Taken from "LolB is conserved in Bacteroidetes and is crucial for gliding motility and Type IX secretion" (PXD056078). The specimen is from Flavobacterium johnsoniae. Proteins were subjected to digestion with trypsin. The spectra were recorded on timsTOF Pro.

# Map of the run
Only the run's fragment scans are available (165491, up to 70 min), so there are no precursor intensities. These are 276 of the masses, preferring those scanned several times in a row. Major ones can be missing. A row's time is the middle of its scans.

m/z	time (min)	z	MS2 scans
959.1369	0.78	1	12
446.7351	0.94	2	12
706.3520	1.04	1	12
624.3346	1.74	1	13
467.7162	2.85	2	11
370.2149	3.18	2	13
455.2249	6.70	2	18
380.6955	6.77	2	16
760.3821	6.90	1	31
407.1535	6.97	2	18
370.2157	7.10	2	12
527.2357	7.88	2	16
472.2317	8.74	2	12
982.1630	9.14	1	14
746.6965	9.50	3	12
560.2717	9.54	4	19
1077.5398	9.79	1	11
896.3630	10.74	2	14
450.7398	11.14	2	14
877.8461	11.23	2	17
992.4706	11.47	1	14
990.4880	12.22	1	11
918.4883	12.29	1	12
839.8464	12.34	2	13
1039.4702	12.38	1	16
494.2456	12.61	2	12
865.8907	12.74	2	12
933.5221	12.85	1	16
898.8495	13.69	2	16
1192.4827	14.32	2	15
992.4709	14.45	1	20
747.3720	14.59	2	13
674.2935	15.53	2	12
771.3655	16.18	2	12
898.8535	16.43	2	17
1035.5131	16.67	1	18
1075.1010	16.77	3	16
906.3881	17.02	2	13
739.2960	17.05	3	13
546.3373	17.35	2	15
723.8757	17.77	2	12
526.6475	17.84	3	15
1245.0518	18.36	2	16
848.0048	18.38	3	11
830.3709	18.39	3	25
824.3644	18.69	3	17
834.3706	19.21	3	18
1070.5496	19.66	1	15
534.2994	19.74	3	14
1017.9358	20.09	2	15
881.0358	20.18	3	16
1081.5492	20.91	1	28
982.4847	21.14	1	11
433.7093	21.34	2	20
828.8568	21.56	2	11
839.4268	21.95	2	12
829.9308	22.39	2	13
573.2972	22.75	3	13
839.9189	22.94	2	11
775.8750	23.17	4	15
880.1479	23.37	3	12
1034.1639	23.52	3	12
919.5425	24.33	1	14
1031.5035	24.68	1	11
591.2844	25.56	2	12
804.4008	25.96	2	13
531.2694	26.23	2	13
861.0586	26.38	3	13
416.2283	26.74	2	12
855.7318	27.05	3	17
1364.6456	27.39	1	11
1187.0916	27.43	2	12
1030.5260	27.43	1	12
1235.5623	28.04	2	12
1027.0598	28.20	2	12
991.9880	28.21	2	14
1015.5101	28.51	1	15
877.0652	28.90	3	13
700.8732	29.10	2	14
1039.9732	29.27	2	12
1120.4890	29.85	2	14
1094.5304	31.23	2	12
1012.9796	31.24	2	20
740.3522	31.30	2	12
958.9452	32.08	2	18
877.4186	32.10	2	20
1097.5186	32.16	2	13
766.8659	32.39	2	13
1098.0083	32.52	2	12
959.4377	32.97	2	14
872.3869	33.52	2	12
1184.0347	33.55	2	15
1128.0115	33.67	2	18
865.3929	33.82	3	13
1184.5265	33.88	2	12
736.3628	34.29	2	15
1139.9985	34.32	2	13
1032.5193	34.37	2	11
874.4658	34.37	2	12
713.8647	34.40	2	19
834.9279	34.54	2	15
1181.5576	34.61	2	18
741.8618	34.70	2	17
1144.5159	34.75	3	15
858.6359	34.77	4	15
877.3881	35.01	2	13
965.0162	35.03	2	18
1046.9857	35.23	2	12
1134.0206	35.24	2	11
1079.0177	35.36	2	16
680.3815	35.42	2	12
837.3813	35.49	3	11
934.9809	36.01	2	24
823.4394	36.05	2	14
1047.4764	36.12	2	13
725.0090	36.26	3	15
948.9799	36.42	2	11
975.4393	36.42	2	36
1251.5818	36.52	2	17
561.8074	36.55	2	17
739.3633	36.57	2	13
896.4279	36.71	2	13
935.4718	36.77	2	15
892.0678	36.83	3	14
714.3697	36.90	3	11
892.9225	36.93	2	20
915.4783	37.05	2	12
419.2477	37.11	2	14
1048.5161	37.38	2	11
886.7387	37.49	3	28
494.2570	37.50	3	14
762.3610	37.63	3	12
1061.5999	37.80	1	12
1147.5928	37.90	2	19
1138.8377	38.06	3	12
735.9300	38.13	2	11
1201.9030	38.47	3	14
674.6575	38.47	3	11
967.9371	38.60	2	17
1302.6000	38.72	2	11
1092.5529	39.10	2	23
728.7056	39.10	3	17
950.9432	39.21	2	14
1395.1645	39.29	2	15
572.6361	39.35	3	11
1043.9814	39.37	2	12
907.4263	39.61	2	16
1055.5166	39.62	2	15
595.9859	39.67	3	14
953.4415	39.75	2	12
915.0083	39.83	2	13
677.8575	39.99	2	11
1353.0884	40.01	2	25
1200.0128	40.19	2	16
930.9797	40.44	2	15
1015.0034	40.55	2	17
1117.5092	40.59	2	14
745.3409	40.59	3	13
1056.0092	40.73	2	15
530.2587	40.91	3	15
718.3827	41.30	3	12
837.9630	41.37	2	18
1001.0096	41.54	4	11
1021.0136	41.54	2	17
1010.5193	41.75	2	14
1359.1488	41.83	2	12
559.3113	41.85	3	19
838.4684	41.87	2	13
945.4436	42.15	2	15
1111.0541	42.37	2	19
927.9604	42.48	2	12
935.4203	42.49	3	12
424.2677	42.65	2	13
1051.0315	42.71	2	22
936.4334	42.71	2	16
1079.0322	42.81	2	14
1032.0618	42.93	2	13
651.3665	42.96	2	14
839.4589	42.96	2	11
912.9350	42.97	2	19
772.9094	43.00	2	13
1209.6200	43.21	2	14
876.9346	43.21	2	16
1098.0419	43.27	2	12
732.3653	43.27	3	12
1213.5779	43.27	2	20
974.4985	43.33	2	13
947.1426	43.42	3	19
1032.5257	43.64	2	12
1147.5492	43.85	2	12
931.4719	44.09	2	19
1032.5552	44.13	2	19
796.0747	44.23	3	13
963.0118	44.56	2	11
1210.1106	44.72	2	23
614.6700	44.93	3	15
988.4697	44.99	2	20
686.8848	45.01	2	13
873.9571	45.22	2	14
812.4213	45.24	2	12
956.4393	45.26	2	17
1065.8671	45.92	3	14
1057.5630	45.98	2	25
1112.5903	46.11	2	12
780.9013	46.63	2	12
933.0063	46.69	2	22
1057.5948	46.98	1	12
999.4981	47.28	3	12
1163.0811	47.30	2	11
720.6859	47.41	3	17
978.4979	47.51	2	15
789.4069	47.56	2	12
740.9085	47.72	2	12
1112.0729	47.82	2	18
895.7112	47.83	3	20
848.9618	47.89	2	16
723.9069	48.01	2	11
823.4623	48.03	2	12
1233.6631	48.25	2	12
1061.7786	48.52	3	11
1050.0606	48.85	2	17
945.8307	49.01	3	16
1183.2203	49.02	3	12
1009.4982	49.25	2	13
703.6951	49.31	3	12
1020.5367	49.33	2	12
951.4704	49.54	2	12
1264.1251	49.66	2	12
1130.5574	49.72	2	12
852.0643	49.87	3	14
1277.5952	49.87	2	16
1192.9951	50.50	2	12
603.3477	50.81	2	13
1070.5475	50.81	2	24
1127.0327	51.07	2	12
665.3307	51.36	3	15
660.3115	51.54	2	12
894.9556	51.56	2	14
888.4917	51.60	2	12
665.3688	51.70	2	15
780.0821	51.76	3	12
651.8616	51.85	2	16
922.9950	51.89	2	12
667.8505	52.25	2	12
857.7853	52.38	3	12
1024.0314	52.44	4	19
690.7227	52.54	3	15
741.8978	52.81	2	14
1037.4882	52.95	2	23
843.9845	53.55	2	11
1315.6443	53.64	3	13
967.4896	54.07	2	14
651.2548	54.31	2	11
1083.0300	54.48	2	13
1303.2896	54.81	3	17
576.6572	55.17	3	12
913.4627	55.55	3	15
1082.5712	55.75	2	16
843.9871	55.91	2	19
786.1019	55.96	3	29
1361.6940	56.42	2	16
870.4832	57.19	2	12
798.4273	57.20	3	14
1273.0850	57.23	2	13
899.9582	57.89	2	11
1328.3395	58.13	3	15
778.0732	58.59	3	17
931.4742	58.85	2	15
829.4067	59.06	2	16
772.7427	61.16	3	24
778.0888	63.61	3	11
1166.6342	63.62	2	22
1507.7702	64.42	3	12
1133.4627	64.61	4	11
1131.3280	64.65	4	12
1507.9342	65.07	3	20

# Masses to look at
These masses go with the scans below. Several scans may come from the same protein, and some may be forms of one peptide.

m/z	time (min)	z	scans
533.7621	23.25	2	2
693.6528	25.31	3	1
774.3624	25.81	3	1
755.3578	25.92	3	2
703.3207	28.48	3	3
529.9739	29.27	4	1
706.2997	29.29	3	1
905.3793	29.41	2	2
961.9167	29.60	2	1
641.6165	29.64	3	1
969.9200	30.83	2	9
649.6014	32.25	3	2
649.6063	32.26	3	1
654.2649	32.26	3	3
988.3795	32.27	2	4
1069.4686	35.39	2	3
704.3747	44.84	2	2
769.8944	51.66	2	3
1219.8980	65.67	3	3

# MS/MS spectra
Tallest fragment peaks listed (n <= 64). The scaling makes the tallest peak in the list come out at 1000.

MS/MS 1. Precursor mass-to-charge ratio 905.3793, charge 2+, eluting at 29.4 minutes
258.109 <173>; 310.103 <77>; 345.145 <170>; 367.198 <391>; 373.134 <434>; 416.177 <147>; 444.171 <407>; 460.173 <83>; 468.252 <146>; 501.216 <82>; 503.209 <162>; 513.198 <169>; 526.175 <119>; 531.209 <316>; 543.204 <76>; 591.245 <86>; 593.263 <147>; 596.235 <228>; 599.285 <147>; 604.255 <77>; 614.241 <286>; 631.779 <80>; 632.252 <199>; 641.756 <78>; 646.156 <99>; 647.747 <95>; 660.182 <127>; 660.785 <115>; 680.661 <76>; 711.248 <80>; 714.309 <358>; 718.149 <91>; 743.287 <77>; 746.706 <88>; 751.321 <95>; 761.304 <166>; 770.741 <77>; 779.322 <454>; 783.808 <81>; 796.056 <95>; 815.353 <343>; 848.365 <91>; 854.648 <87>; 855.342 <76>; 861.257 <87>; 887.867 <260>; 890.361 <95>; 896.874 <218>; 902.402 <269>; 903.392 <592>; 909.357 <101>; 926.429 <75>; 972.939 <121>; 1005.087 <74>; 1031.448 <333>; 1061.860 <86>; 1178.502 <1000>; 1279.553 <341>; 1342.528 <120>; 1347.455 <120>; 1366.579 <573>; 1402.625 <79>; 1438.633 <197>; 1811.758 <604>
Proposed sequence: DAGEASTFESTDMTGYK
Confidence: near certain, 99%
From: RagB/SusD domain protein (Fjoh_4558, A5FB66)
Fragment matches:
367.198,y3
468.252,y4
599.285,y5
714.309,y6
815.353,y7
902.402,y8
1031.448,y9
1178.502,y10
1279.553,y11
1366.579,y12
373.134,b4
444.171,b5
531.209,b6
632.252,b7
779.322,b8
1342.528,b13
513.198,b6-H2O
614.241,b7-H2O
761.304,b8-H2O
890.361,b9-H2O
416.177,a5
503.209,a6
604.255,a7
751.321,a8
896.874,precursor-NH3++
258.109,internal AGE

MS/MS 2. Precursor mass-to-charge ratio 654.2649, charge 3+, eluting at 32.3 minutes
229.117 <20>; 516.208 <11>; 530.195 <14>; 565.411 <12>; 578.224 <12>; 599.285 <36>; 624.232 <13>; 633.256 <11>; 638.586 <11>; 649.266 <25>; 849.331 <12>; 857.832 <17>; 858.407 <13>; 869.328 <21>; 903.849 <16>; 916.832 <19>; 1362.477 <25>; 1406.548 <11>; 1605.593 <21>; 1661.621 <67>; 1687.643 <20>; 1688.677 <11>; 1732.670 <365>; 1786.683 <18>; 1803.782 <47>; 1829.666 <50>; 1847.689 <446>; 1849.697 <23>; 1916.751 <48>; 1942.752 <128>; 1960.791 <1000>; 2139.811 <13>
Proposed sequence: IDAGEASTFESTDMTGYK with a calcium ion in place of two protons (+37.947 Da); the site is not settled
Confidence: long shot, 25%
Runners-up: something unlisted [likely, 75%]
From: RagB/SusD domain protein (Fjoh_4558, A5FB66), if the peptide is right
Fragment matches:
599.285,y5
1661.621,y15
1732.670,y16
578.224,y16+++
1847.689,y17
229.117,b2
1362.477,b13
857.832,y16-H2O++
1829.666,y17-H2O

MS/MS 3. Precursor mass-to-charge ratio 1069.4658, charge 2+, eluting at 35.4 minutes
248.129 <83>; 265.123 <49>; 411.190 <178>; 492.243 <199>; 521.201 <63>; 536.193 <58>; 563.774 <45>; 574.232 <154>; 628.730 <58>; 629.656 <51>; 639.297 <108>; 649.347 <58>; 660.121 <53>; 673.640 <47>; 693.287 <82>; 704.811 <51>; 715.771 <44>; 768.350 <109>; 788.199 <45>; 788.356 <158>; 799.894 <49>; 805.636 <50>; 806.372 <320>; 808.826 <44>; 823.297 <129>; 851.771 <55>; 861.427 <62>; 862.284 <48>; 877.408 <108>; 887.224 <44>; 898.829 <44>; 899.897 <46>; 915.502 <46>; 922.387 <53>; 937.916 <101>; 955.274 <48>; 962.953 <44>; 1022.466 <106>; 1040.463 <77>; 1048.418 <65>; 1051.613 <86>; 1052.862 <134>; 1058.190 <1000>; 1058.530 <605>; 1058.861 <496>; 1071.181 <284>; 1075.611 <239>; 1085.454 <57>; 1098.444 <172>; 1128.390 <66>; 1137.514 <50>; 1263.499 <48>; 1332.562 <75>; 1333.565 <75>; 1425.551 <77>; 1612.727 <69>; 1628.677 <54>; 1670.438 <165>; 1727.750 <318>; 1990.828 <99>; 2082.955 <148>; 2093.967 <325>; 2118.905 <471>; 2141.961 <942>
Proposed sequence: FGSNDATIAYDSQEEVYTQ
Confidence: near certain, 99%
From: RagB/SusD domain protein (Fjoh_4558, A5FB66)
Fragment matches:
248.129,y2
411.190,y3
639.297,y5
768.350,y6
1332.562,y11
1990.828,y18
521.201,b5
693.287,b7
806.372,b8
877.408,b9
1040.463,b10
1628.677,b15
1727.750,b16
492.243,y4-H2O
574.232,b6-H2O
788.356,b8-H2O
1022.466,b10-H2O
1333.565,y11 isotope

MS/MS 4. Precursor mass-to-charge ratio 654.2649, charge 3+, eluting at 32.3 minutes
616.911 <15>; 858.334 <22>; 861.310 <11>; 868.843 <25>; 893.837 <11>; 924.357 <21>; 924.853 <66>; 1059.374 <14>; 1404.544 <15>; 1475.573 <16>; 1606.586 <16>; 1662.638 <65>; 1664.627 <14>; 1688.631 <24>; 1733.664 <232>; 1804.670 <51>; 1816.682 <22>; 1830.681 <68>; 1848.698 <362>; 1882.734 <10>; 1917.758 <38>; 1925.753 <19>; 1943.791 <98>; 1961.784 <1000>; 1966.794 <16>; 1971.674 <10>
Proposed sequence: IDAGEASTFESTDMTGYK with a calcium ion in place of two protons (+37.947 Da) (unlocalised)
Confidence: toss-up, 40%
Runners-up: something unlisted [toss-up, 60%]
From: RagB/SusD domain protein (Fjoh_4558, A5FB66), if the peptide is right
Fragment matches:
1404.544,y12
1475.573,y13
924.357,y17++
1059.374,b10
858.334,y16-NH3++
1830.681,y17-NH3

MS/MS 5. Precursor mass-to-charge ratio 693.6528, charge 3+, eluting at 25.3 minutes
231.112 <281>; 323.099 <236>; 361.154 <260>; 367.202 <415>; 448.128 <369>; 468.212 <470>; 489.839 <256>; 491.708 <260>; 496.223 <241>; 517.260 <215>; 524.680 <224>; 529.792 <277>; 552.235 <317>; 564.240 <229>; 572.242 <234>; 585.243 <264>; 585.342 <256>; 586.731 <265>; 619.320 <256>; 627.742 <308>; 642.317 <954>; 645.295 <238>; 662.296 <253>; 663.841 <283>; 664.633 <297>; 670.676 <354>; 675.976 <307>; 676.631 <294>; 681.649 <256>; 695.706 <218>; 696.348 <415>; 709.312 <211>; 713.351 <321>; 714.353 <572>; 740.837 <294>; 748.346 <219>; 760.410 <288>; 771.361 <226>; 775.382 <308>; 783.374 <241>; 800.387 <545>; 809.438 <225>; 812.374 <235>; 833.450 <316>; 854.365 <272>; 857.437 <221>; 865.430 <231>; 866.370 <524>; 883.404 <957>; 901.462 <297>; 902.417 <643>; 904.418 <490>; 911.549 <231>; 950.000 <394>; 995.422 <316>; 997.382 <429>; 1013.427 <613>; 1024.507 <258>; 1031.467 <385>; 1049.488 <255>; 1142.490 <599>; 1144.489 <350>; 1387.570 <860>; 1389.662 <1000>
Compared with scan 1, the neutral mass is about 269.19 Da heavier. Shared peaks include scan 1's y3. Moved by the same mass: scan 1's b4 to 642.317 (b6 here), b5 to 713.351 (b7 here), b6 to 800.387 (b8 here).
Proposed sequence: RIDAGEASTFESTDMTGYK
Confidence: very likely, 90%
From: RagB/SusD domain protein (Fjoh_4558, A5FB66)
Fragment matches:
367.202,y3
642.317,b6
713.351,b7
800.387,b8
740.837,b14++
1013.427,y9-H2O
783.374,b8-NH3
1031.467,b10-NH3

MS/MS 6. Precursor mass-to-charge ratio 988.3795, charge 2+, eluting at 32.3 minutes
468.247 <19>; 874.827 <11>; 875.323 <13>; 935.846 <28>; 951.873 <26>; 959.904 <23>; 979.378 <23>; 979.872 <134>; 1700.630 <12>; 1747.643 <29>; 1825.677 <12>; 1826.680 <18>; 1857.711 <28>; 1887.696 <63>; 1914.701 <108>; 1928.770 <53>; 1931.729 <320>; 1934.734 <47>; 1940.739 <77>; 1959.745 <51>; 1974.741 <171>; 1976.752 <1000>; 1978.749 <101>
Proposed sequence: IDAGEASTFESTDMTGYK with an iron(III) ion in place of three protons (+52.911 Da); the site is not settled
Confidence: toss-up, 40%
Runners-up: something unlisted [toss-up, 60%]
From: RagB/SusD domain protein (Fjoh_4558, A5FB66), if the peptide is right
Fragment matches:
468.247,y4
1747.643,y16
979.378,precursor-H2O++
979.872,precursor-NH3++

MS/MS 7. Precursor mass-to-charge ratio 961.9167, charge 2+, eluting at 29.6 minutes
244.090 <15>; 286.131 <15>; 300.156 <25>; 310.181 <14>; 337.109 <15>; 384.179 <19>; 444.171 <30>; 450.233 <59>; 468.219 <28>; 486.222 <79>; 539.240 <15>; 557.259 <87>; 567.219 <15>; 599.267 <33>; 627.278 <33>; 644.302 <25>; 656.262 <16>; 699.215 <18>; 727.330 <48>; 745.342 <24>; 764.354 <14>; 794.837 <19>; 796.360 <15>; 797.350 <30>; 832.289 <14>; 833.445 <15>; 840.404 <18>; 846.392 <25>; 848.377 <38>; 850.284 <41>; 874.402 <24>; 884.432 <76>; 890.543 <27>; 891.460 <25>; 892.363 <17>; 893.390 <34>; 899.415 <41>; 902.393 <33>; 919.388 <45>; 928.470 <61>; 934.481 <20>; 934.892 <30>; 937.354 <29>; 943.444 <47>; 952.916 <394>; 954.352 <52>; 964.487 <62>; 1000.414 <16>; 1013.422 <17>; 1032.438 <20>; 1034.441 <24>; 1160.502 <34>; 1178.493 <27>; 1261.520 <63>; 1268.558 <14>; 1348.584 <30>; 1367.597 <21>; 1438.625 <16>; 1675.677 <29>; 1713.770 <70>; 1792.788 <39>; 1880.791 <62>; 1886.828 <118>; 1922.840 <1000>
Relative to scan 1, the neutral mass is about 113.07 Da heavier. Recurring here: that scan's y8 and y10. Moved by the same mass: scan 1's b5 to 557.259 (b6 here), b7 to 745.342 (b8 here).
Proposed sequence: IDAGEASTFESTDMTGYK
Confidence: very likely, 90%
From: RagB/SusD domain protein (Fjoh_4558, A5FB66)
Fragment matches:
310.181,y2
902.393,y8
1178.493,y10
300.156,b3
486.222,b5
557.259,b6
745.342,b8
450.233,y4-H2O
797.350,y7-H2O
1013.422,y9-H2O
1160.502,y10-H2O
1261.520,y11-H2O
1348.584,y12-H2O
539.240,b6-H2O
727.330,b8-H2O
874.402,b9-H2O
952.916,precursor-H2O++
1922.840,precursor

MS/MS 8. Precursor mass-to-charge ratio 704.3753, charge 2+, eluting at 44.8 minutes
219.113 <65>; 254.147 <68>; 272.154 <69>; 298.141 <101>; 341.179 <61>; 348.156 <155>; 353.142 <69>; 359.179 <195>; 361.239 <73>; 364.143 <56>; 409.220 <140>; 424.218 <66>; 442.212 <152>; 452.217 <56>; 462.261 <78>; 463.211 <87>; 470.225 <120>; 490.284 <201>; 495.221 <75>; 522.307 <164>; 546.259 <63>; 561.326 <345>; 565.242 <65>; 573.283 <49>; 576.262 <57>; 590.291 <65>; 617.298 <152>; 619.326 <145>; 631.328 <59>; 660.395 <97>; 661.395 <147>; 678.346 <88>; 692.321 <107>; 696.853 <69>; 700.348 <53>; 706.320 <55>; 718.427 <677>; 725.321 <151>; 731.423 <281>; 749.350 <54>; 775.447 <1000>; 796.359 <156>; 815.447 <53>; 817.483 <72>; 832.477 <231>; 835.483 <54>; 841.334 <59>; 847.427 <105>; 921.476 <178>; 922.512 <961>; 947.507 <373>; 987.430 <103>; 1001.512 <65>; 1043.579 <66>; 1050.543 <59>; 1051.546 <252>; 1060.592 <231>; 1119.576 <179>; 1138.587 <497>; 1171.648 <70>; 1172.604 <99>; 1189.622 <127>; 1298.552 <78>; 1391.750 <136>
Proposed sequence: FAELDTAVAELTK
Confidence: near certain, 99%
From: RagB/SusD domain protein (Fjoh_4558, A5FB66)
Fragment matches:
361.239,y3
490.284,y4
561.326,y5
660.395,y6
731.423,y7
832.477,y8
947.507,y9
1060.592,y10
1189.622,y11
219.113,b2
348.156,b3
576.262,b5
847.427,b8
815.447,y8-NH3
1043.579,y10-NH3
1172.604,y11-NH3

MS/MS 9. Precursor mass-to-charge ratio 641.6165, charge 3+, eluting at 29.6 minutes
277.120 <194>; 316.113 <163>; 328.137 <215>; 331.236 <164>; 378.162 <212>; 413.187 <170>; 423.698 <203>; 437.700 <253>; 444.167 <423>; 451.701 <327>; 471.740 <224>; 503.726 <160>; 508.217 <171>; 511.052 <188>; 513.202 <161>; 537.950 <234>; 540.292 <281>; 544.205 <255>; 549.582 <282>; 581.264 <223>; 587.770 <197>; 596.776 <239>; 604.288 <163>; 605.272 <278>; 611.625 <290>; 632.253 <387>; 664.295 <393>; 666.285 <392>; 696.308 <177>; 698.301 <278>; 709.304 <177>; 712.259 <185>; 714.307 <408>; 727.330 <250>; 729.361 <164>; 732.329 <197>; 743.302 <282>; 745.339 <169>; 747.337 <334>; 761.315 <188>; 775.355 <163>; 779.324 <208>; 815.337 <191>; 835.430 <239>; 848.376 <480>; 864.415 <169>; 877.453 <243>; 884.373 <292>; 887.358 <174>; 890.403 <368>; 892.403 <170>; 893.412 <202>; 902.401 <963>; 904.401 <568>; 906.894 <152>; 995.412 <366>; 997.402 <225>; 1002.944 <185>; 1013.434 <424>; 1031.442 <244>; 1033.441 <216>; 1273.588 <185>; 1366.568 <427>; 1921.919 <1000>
Compared with scan 1, the neutral mass is about 113.08 Da heavier. Recurring here: scan 1's y6, y8, y9 and y12. Shifted by that mass: scan 1's b7 to 745.339 (b8 here), b8 to 892.403 (b9 here).
Proposed sequence: IDAGEASTFESTDMTGYK
Confidence: very likely, 90%
From: RagB/SusD domain protein (Fjoh_4558, A5FB66)
Fragment matches:
714.307,y6
902.401,y8
451.701,y8++
1031.442,y9
1366.568,y12
745.339,b8
892.403,b9
581.264,y5-H2O
696.308,y6-H2O
884.373,y8-H2O
1013.434,y9-H2O
727.330,b8-H2O
864.415,a9

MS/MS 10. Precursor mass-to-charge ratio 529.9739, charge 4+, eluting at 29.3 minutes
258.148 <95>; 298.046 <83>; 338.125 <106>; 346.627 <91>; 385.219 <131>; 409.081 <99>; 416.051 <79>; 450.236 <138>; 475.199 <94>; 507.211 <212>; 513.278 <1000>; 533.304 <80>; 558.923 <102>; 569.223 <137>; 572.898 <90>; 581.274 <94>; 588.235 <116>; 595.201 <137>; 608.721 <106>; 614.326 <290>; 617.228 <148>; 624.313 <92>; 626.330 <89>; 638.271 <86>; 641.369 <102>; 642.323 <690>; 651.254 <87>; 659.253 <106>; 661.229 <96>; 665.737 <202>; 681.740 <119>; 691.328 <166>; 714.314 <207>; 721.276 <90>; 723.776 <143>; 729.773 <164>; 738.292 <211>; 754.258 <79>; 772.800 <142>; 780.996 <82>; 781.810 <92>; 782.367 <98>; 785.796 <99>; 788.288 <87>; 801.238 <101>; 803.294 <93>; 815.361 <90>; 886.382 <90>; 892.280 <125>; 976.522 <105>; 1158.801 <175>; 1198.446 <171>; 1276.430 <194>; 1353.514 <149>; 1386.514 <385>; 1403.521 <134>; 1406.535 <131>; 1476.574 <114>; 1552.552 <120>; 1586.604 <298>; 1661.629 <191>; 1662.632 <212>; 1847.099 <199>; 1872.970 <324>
Proposed sequence: RIDAGEASTFESTDMTGYK with a calcium ion in place of two protons (+37.947 Da) (unlocalised)
Confidence: toss-up, 40%
Runners-up: something unlisted [toss-up, 60%]
From: RagB/SusD domain protein (Fjoh_4558, A5FB66), if the peptide is right
Fragment matches:
714.314,y6
815.361,y7
659.253,y11++
738.292,y13++
1661.629,y15
385.219,b3
513.278,b5
642.323,b6
450.236,y4-H2O
581.274,y5-H2O
1386.514,y12-H2O
729.773,y13-NH3++
1586.604,y14-H2O
624.313,b6-H2O
614.326,a6
1662.632,y15 isotope

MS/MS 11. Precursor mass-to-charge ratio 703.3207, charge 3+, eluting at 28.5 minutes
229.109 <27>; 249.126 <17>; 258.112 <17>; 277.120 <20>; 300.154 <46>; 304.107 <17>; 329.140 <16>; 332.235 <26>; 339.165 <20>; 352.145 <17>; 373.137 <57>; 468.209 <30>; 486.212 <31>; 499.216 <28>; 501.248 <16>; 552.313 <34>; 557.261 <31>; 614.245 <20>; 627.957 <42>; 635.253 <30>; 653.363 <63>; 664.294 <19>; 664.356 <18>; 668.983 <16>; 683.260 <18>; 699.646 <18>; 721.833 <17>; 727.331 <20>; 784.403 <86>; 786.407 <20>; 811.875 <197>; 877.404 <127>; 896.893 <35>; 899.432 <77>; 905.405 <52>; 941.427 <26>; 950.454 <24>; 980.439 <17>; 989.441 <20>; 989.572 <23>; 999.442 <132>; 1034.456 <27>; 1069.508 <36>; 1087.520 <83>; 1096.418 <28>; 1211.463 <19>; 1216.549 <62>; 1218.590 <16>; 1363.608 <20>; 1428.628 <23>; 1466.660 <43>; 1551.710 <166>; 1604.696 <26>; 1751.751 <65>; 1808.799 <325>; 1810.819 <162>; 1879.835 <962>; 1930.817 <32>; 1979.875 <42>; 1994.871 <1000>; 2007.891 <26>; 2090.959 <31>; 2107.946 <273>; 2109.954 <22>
Compared with scan 9, this peptide measures about 185.11 Da heavier. Shifted by that mass: that scan's y6 to 899.432 (y8 here), y8 to 1087.520 (y10 here), y9 to 1216.549 (y11 here), y12 to 1551.710 (y14 here).
Proposed sequence: IDAGEASTFESTDMTGYKGK
Confidence: near certain, 99%
From: RagB/SusD domain protein (Fjoh_4558, A5FB66)
Fragment matches:
332.235,y3
552.313,y5
653.363,y6
784.403,y7
899.432,y8
1087.520,y10
1216.549,y11
1363.608,y12
1551.710,y14
811.875,y15++
1751.751,y16
1808.799,y17
1879.835,y18
1994.871,y19
300.154,b3
486.212,b5
557.261,b6
1069.508,y10-H2O
989.441,y19-NH3++
339.165,b4-H2O
468.209,b5-H2O
727.331,b8-H2O
2107.946,precursor
249.126,internal TF
277.120,internal FE
373.137,internal DAGE

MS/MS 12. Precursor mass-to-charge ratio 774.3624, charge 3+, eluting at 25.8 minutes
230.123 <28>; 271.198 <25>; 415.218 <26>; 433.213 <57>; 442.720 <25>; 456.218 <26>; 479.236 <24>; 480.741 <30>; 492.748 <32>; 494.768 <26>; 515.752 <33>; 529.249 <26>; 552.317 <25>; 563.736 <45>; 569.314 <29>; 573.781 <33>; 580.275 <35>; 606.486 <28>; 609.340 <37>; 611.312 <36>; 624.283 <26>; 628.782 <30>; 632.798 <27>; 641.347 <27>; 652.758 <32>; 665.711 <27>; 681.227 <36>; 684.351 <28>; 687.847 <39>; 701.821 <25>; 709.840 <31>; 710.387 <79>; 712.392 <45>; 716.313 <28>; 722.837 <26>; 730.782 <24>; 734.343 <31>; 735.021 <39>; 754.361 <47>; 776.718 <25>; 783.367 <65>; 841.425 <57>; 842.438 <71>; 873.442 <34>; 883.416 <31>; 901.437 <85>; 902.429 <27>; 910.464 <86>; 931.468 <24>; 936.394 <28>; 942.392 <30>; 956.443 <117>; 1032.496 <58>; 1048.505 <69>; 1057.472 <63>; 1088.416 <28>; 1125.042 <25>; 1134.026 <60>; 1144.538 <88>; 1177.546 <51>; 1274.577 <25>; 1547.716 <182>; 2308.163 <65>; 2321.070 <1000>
Proposed sequence: RIDAGEASTFESTDMTGYK(cam)GK
Confidence: long shot, 35%
Runners-up: something unlisted [likely, 65%]
From: RagB/SusD domain protein (Fjoh_4558, A5FB66), if the peptide is right
Fragment matches:
552.317,y4
609.340,y5
710.387,y6
841.425,y7
956.443,y8
529.249,y9++
1144.538,y10
901.437,b9
1048.505,b10
1177.546,b11
632.798,b12++
628.782,y11-NH3++
701.821,y12-H2O++
783.367,b8-NH3
883.416,b9-H2O
515.752,b10-H2O++
580.275,b11-H2O++
624.283,b12-NH3++
873.442,a9
2321.070,precursor

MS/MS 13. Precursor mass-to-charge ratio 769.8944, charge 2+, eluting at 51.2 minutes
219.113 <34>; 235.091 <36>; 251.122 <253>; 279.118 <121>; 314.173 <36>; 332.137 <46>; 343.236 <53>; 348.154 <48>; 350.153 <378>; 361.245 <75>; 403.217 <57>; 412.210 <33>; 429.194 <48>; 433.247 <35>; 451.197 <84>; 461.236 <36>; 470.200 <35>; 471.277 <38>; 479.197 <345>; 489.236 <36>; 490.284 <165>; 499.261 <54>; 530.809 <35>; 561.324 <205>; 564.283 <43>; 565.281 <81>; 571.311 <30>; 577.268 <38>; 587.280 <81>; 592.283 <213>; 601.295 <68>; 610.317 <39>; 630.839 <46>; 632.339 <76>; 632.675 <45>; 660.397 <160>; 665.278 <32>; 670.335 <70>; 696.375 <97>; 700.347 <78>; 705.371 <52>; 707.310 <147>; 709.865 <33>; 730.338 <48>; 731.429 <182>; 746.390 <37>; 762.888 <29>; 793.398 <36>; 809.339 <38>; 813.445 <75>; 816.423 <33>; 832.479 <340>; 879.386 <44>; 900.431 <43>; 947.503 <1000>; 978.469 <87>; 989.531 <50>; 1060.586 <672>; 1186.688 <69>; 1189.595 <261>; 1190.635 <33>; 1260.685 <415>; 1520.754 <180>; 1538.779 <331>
Against scan 8, this peptide measures about 131.04 Da heavier. Recurring here: scan 8's y3, y4, y5, y6, y7, y8, y9 and y10. Shifted by that mass: that scan's b2 to 350.153 (b3 here), b3 to 479.197 (b4 here), b5 to 707.310 (b6 here), b8 to 978.469 (b9 here).
Proposed sequence: MFAELDTAVAELTK
Confidence: near certain, 99%
From: RagB/SusD domain protein (Fjoh_4558, A5FB66)
Fragment matches:
361.245,y3
490.284,y4
561.324,y5
660.397,y6
731.429,y7
832.479,y8
947.503,y9
1060.586,y10
1260.685,y12
630.839,y12++
279.118,b2
350.153,b3
479.197,b4
592.283,b5
707.310,b6
879.386,b8
978.469,b9
343.236,y3-H2O
332.137,b3-H2O
251.122,a2
564.283,a5
1538.779,precursor
219.113,internal FA
314.173,internal AEL
348.154,internal FAE

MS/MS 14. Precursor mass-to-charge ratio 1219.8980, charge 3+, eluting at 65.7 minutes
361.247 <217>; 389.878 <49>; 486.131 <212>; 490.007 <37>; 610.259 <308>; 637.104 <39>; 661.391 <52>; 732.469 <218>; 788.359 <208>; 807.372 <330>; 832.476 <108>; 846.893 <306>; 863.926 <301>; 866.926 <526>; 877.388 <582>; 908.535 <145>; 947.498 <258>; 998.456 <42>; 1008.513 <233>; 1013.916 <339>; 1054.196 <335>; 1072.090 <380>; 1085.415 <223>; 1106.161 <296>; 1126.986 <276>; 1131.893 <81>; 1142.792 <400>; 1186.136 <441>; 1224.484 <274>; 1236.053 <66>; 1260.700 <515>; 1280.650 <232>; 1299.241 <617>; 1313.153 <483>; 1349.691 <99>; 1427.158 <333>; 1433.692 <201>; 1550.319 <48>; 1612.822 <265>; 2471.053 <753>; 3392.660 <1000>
Relative to scan 13, this peptide measures about 2118.90 Da heavier. Recurring here: scan 13's y3, y8 and y9.
Proposed sequence: FGSNDATIAYDSQEEVYTQMFAELDTAVAELTK
Confidence: toss-up, 60%
Runners-up: something unlisted [toss-up, 40%]
From: RagB/SusD domain protein (Fjoh_4558, A5FB66), if the peptide is right
Fragment matches:
361.247,y3
832.476,y8
947.498,y9
877.388,b9
788.359,b8-H2O

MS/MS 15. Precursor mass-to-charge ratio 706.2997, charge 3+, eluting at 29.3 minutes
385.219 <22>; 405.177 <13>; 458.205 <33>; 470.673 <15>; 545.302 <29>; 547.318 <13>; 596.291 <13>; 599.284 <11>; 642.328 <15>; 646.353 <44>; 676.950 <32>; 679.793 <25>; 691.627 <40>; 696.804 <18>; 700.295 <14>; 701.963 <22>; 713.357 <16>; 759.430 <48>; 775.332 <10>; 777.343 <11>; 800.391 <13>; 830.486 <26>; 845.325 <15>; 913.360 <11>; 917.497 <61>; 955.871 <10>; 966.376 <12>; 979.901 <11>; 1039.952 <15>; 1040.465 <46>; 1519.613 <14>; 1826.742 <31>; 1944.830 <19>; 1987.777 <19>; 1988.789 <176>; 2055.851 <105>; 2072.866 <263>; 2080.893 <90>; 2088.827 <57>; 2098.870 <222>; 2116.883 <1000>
Proposed sequence: RIDAGEASTFESTDMTGYK + a calcium ion in place of two protons (+37.947 Da) (site open)
Confidence: toss-up, 40%
Runners-up: something unlisted [toss-up, 60%]
From: RagB/SusD domain protein (Fjoh_4558, A5FB66), if the peptide is right
Fragment matches:
599.284,y5
470.673,y8++
385.219,b3
713.357,b7
800.391,b8
700.295,precursor-H2O+++
2116.883,precursor

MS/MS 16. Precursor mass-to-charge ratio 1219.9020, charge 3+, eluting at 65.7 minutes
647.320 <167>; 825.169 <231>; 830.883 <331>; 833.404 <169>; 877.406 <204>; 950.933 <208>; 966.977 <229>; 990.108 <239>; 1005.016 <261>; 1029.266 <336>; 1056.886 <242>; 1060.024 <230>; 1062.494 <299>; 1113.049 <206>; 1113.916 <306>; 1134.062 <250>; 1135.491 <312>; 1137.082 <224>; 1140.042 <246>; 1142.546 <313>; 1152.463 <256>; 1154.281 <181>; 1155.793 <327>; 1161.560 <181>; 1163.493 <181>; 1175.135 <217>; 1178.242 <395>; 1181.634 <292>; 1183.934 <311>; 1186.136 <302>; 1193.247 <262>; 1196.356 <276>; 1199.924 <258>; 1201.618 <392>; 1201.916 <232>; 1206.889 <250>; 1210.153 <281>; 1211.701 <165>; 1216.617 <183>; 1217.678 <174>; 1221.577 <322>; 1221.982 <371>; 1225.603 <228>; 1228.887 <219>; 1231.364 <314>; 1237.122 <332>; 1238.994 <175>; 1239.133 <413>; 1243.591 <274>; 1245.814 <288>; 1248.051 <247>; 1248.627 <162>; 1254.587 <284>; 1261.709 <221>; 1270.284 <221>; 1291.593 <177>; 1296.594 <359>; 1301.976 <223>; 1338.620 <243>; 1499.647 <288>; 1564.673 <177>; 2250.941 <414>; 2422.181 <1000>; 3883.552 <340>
Proposed sequence: FGSNDATIAYDSQEEVYTQMFAELDTAVAELTK
Confidence: toss-up, 60%
Runners-up: something unlisted [toss-up, 40%]
From: RagB/SusD domain protein (Fjoh_4558, A5FB66), if the peptide is right
Fragment matches:
877.406,b9
1499.647,b14
2250.941,b20
1243.591,y22-NH3++

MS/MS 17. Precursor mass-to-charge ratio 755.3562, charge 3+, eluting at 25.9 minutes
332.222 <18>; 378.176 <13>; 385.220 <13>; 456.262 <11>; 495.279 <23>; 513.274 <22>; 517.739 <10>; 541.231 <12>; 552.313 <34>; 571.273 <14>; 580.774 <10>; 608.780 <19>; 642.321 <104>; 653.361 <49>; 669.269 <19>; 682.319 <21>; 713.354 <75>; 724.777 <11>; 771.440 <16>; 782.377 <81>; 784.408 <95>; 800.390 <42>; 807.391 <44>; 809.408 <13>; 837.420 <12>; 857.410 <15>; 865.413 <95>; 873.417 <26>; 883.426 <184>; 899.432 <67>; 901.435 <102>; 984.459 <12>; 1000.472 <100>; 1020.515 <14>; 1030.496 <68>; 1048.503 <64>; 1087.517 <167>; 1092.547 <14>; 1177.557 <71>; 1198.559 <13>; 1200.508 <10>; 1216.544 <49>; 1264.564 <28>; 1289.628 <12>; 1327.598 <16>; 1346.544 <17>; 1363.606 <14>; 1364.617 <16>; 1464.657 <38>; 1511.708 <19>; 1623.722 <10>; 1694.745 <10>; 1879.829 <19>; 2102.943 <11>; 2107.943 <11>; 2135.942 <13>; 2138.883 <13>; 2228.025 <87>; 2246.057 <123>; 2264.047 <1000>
Relative to scan 11, this peptide measures about 156.11 Da heavier. Recurring here: that scan's y5, y6, y7, y8, y10, y11, y12 and y18. Moved by the same mass: scan 11's b3 to 456.262 (b4 here), b5 to 642.321 (b6 here), b6 to 713.354 (b7 here).
Proposed sequence: RIDAGEASTFESTDMTGYKGK
Confidence: near certain, 99%
From: RagB/SusD domain protein (Fjoh_4558, A5FB66)
Fragment matches:
552.313,y5
653.361,y6
784.408,y7
899.432,y8
1000.472,y9
1087.517,y10
1216.544,y11
608.780,y11++
1363.606,y12
682.319,y12++
1464.657,y13
1879.829,y18
2107.943,y20
385.220,b3
456.262,b4
513.274,b5
642.321,b6
713.354,b7
800.390,b8
901.435,b9
1048.503,b10
1177.557,b11
1264.564,b12
1198.559,y11-H2O
782.377,b8-H2O
883.426,b9-H2O
1030.496,b10-H2O
580.774,b11-NH3++
1694.745,b16-H2O
1020.515,a10
2264.047,precursor
1364.617,y12 isotope

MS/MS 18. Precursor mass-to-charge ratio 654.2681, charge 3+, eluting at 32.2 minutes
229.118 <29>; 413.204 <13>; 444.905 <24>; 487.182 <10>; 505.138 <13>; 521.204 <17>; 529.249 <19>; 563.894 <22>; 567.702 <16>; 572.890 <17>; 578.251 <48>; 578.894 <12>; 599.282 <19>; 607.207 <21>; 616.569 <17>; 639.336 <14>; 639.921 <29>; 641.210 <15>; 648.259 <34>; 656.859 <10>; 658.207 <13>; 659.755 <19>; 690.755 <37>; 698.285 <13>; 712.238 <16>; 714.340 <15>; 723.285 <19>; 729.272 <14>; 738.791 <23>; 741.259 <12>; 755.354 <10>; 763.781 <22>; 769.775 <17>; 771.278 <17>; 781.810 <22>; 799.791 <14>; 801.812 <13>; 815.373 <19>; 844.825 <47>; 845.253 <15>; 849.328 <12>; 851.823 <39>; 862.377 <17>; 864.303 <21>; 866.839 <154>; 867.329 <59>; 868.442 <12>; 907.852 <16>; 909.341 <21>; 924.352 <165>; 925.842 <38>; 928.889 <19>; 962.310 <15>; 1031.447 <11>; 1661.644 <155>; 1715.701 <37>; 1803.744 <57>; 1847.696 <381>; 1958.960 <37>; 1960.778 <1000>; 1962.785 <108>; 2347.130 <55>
Proposed sequence: IDAGEASTFESTDMTGYK with a potassium ion in place of a proton (+37.956 Da); the site is not settled
Confidence: toss-up, 40%
Runners-up: something unlisted [toss-up, 60%]
From: RagB/SusD domain protein (Fjoh_4558, A5FB66), if the peptide is right
Fragment matches:
599.282,y5
815.373,y7
1031.447,y9
1661.644,y15
866.839,y16++
1847.696,y17
924.352,y17++
616.569,y17+++
229.118,b2
648.259,precursor-H2O+++
1960.778,precursor

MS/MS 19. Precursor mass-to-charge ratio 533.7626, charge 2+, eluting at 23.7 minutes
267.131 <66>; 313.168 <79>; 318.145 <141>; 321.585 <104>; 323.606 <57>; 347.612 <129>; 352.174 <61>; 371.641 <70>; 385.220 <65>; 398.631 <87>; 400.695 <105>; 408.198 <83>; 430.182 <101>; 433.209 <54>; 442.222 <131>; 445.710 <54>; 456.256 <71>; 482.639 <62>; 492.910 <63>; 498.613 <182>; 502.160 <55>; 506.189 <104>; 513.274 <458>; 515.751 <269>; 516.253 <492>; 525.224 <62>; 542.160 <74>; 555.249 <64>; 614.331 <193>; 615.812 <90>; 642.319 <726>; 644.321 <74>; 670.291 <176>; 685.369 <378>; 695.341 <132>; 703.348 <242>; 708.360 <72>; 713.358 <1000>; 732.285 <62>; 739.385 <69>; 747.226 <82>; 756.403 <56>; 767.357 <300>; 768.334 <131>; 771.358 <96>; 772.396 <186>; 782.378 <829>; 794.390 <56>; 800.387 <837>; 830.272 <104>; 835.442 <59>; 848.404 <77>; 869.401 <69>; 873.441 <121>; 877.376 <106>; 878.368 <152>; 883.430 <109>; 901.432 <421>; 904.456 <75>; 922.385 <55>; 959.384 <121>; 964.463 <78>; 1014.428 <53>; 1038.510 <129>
Relative to scan 5, this peptide measures about 1012.43 Da lighter. Recurring here: that scan's b6, b7 and b8.
Proposed sequence: RIDAGEASTF
Confidence: near certain, 99%
From: RagB/SusD domain protein (Fjoh_4558, A5FB66)
Fragment matches:
267.131,y2
385.220,b3
456.256,b4
513.274,b5
642.319,b6
713.358,b7
800.387,b8
400.695,b8++
901.432,b9
695.341,b7-H2O
782.378,b8-H2O
883.430,b9-H2O
442.222,b9-H2O++
772.396,a8
873.441,a9

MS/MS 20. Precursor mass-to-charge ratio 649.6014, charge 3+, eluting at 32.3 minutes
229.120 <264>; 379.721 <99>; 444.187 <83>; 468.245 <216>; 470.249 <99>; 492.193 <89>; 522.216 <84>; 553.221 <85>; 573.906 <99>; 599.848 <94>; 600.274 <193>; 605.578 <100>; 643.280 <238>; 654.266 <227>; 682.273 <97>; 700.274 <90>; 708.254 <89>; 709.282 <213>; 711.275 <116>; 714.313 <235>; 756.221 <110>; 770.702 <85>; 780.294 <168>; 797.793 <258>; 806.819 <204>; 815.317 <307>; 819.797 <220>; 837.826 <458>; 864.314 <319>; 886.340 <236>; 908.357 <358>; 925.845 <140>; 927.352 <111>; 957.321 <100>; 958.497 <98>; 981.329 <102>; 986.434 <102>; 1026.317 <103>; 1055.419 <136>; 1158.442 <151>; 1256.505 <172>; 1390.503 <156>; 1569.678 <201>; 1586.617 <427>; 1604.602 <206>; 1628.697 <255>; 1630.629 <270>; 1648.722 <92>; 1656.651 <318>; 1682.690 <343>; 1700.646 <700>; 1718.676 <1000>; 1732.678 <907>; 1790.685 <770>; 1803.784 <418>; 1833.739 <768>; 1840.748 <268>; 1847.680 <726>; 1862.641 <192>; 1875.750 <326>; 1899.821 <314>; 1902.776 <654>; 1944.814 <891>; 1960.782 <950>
Proposed sequence: IDAGEASTFESTDMTGYK plus an aluminium ion in place of three protons (+23.958 Da), site not determined
Confidence: long shot, 25%
Runners-up: something unlisted [likely, 75%]
From: RagB/SusD domain protein (Fjoh_4558, A5FB66), if the peptide is right
Fragment matches:
468.245,y4
714.313,y6
1718.676,y16
229.120,b2
1630.629,y15-NH3
815.317,y15-H2O++
1700.646,y16-H2O
908.357,y17-H2O++

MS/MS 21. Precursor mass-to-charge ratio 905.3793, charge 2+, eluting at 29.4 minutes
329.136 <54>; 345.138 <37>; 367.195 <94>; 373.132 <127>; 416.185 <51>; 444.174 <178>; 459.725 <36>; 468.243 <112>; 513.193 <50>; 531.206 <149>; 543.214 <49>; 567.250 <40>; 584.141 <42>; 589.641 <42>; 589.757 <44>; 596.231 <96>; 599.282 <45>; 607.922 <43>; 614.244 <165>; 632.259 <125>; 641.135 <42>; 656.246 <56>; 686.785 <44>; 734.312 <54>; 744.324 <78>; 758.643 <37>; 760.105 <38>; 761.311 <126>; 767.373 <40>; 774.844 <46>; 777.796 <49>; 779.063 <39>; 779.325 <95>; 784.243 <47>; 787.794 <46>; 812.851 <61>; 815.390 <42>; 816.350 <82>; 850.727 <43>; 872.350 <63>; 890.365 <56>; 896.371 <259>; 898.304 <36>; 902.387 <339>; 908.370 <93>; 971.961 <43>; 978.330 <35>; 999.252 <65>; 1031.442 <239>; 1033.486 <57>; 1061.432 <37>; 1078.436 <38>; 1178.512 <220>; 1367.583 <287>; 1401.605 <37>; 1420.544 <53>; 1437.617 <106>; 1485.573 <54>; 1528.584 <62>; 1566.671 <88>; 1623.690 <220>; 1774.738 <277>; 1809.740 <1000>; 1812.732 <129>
The same precursor as scan 1 and at about the same time. Shared peaks include that scan's b7, b8, y3, y4, y5, y8, y9 and y10.
Proposed sequence: DAGEASTFESTDMTGYK
Confidence: near certain, 99%
From: RagB/SusD domain protein (Fjoh_4558, A5FB66)
Fragment matches:
367.195,y3
468.243,y4
599.282,y5
902.387,y8
1031.442,y9
1178.512,y10
589.757,y10++
1437.617,y13
1566.671,y14
1623.690,y15
373.132,b4
444.174,b5
531.206,b6
632.259,b7
779.325,b8
908.370,b9
774.844,y14-H2O++
513.193,b6-H2O
614.244,b7-H2O
761.311,b8-H2O
890.365,b9-H2O
1078.436,b11-H2O
896.371,precursor-H2O++

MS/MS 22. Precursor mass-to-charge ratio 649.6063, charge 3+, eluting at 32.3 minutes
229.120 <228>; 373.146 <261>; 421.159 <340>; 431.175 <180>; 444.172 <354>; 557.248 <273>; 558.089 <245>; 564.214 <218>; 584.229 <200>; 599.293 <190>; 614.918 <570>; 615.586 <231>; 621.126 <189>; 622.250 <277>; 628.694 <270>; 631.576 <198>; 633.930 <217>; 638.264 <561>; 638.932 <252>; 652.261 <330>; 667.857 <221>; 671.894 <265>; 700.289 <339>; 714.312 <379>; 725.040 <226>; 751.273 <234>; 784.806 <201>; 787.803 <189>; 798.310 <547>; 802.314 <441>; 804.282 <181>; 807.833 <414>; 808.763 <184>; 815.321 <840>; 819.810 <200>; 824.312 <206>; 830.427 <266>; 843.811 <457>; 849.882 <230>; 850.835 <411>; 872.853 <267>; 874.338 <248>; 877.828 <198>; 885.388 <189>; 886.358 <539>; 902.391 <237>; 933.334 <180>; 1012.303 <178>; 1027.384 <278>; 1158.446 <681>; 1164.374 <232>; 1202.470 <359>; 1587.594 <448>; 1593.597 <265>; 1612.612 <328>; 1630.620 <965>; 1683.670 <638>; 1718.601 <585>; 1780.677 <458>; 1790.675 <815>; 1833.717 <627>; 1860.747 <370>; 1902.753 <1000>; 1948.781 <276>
Against scan 7, the neutral mass is about 23.98 Da heavier. Shared peaks include that scan's b6 and y8. Moved by the same mass: scan 7's y10 to 1202.470.
Proposed sequence: IDAGEASTFESTDMTGYK with an aluminium ion in place of three protons (+23.958 Da) (unlocalised)
Confidence: very likely, 90%
From: RagB/SusD domain protein (Fjoh_4558, A5FB66)
Fragment matches:
599.293,y5
714.312,y6
902.391,y8
1202.470,y10
652.261,y11++
824.312,y15++
1833.717,y17
229.120,b2
557.248,b6
1630.620,y15-NH3
815.321,y15-H2O++
850.835,y16-H2O++
1027.384,b10-H2O

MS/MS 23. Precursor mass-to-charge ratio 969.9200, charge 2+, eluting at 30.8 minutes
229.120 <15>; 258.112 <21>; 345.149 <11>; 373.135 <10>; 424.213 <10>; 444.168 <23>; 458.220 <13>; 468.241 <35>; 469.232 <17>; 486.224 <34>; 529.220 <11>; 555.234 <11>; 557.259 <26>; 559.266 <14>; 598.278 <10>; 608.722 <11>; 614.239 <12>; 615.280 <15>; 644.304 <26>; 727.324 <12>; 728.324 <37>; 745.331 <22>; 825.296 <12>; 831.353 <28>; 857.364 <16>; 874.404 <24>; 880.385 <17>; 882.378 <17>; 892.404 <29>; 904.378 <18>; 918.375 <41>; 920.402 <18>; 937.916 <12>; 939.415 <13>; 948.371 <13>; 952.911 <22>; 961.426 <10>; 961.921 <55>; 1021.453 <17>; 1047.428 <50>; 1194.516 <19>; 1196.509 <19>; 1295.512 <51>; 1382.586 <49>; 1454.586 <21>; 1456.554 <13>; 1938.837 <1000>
Relative to scan 9, this peptide measures about 16.00 Da heavier. The peaks in common include that scan's b8 and b9. Moved by the same mass: scan 9's y9 to 1047.428, y12 to 1382.586.
Proposed sequence: IDAGEASTFESTDM(ox)TGYK
Confidence: near certain, 99%
From: RagB/SusD domain protein (Fjoh_4558, A5FB66)
Fragment matches:
468.241,y4
615.280,y5
831.353,y7
918.375,y8
1047.428,y9
1194.516,y10
1382.586,y12
727.324,y13++
229.120,b2
486.224,b5
557.259,b6
745.331,b8
892.404,b9
1021.453,b10
904.378,y17-H2O++
874.404,b9-H2O
937.916,precursor-CH4SO++
1938.837,precursor
373.135,internal DAGE

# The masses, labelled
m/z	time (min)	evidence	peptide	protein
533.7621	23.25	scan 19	RIDAGEASTF	RagB/SusD domain protein (A5FB66)
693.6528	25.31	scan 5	RIDAGEASTFESTDMTGYK	RagB/SusD domain protein (A5FB66)
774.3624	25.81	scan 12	RIDAGEASTFESTDMTGYK(cam)GK (only a guess)	RagB/SusD domain protein (A5FB66), if the peptide is right
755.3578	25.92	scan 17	RIDAGEASTFESTDMTGYKGK	RagB/SusD domain protein (A5FB66)
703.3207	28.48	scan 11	IDAGEASTFESTDMTGYKGK	RagB/SusD domain protein (A5FB66)
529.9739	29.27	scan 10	RIDAGEASTFESTDMTGYK + a calcium ion in place of two protons (+37.947 Da) (site open) (only a guess)	RagB/SusD domain protein (A5FB66), if the peptide is right
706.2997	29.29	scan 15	RIDAGEASTFESTDMTGYK with a calcium ion in place of two protons (+37.947 Da) (unlocalised) (only a guess)	RagB/SusD domain protein (A5FB66), if the peptide is right
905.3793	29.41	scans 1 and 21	DAGEASTFESTDMTGYK	RagB/SusD domain protein (A5FB66)
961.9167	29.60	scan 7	IDAGEASTFESTDMTGYK	RagB/SusD domain protein (A5FB66)
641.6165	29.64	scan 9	IDAGEASTFESTDMTGYK	RagB/SusD domain protein (A5FB66)
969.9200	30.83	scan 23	IDAGEASTFESTDM(ox)TGYK	RagB/SusD domain protein (A5FB66)
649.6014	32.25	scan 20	IDAGEASTFESTDMTGYK with an aluminium ion in place of three protons (+23.958 Da); the site is not settled (only a guess)	RagB/SusD domain protein (A5FB66), if the peptide is right
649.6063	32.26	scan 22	IDAGEASTFESTDMTGYK with an aluminium ion in place of three protons (+23.958 Da); the site is not settled	RagB/SusD domain protein (A5FB66)
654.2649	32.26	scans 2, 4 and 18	IDAGEASTFESTDMTGYK plus a potassium ion in place of a proton (+37.956 Da), site not determined (only a guess)	RagB/SusD domain protein (A5FB66), if the peptide is right
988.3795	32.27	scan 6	IDAGEASTFESTDMTGYK + an iron(III) ion in place of three protons (+52.911 Da) (site open) (only a guess)	RagB/SusD domain protein (A5FB66), if the peptide is right
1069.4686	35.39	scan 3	FGSNDATIAYDSQEEVYTQ	RagB/SusD domain protein (A5FB66)
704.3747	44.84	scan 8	FAELDTAVAELTK	RagB/SusD domain protein (A5FB66)
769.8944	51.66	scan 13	MFAELDTAVAELTK	RagB/SusD domain protein (A5FB66)
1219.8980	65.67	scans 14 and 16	FGSNDATIAYDSQEEVYTQMFAELDTAVAELTK (uncertain)	RagB/SusD domain protein (A5FB66), if the peptide is right

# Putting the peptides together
- Scans 1, 3, 5, 7, 8, 9, 11, 13, 17, 19, 21, 22 and 23: 9 peptides of RagB/SusD domain protein (Fjoh_4558, A5FB66). These scans cover residues 160-213 of its 526 residues. Scans 2, 4, 6, 10, 12, 14, 15, 16, 18 and 20 may belong here too.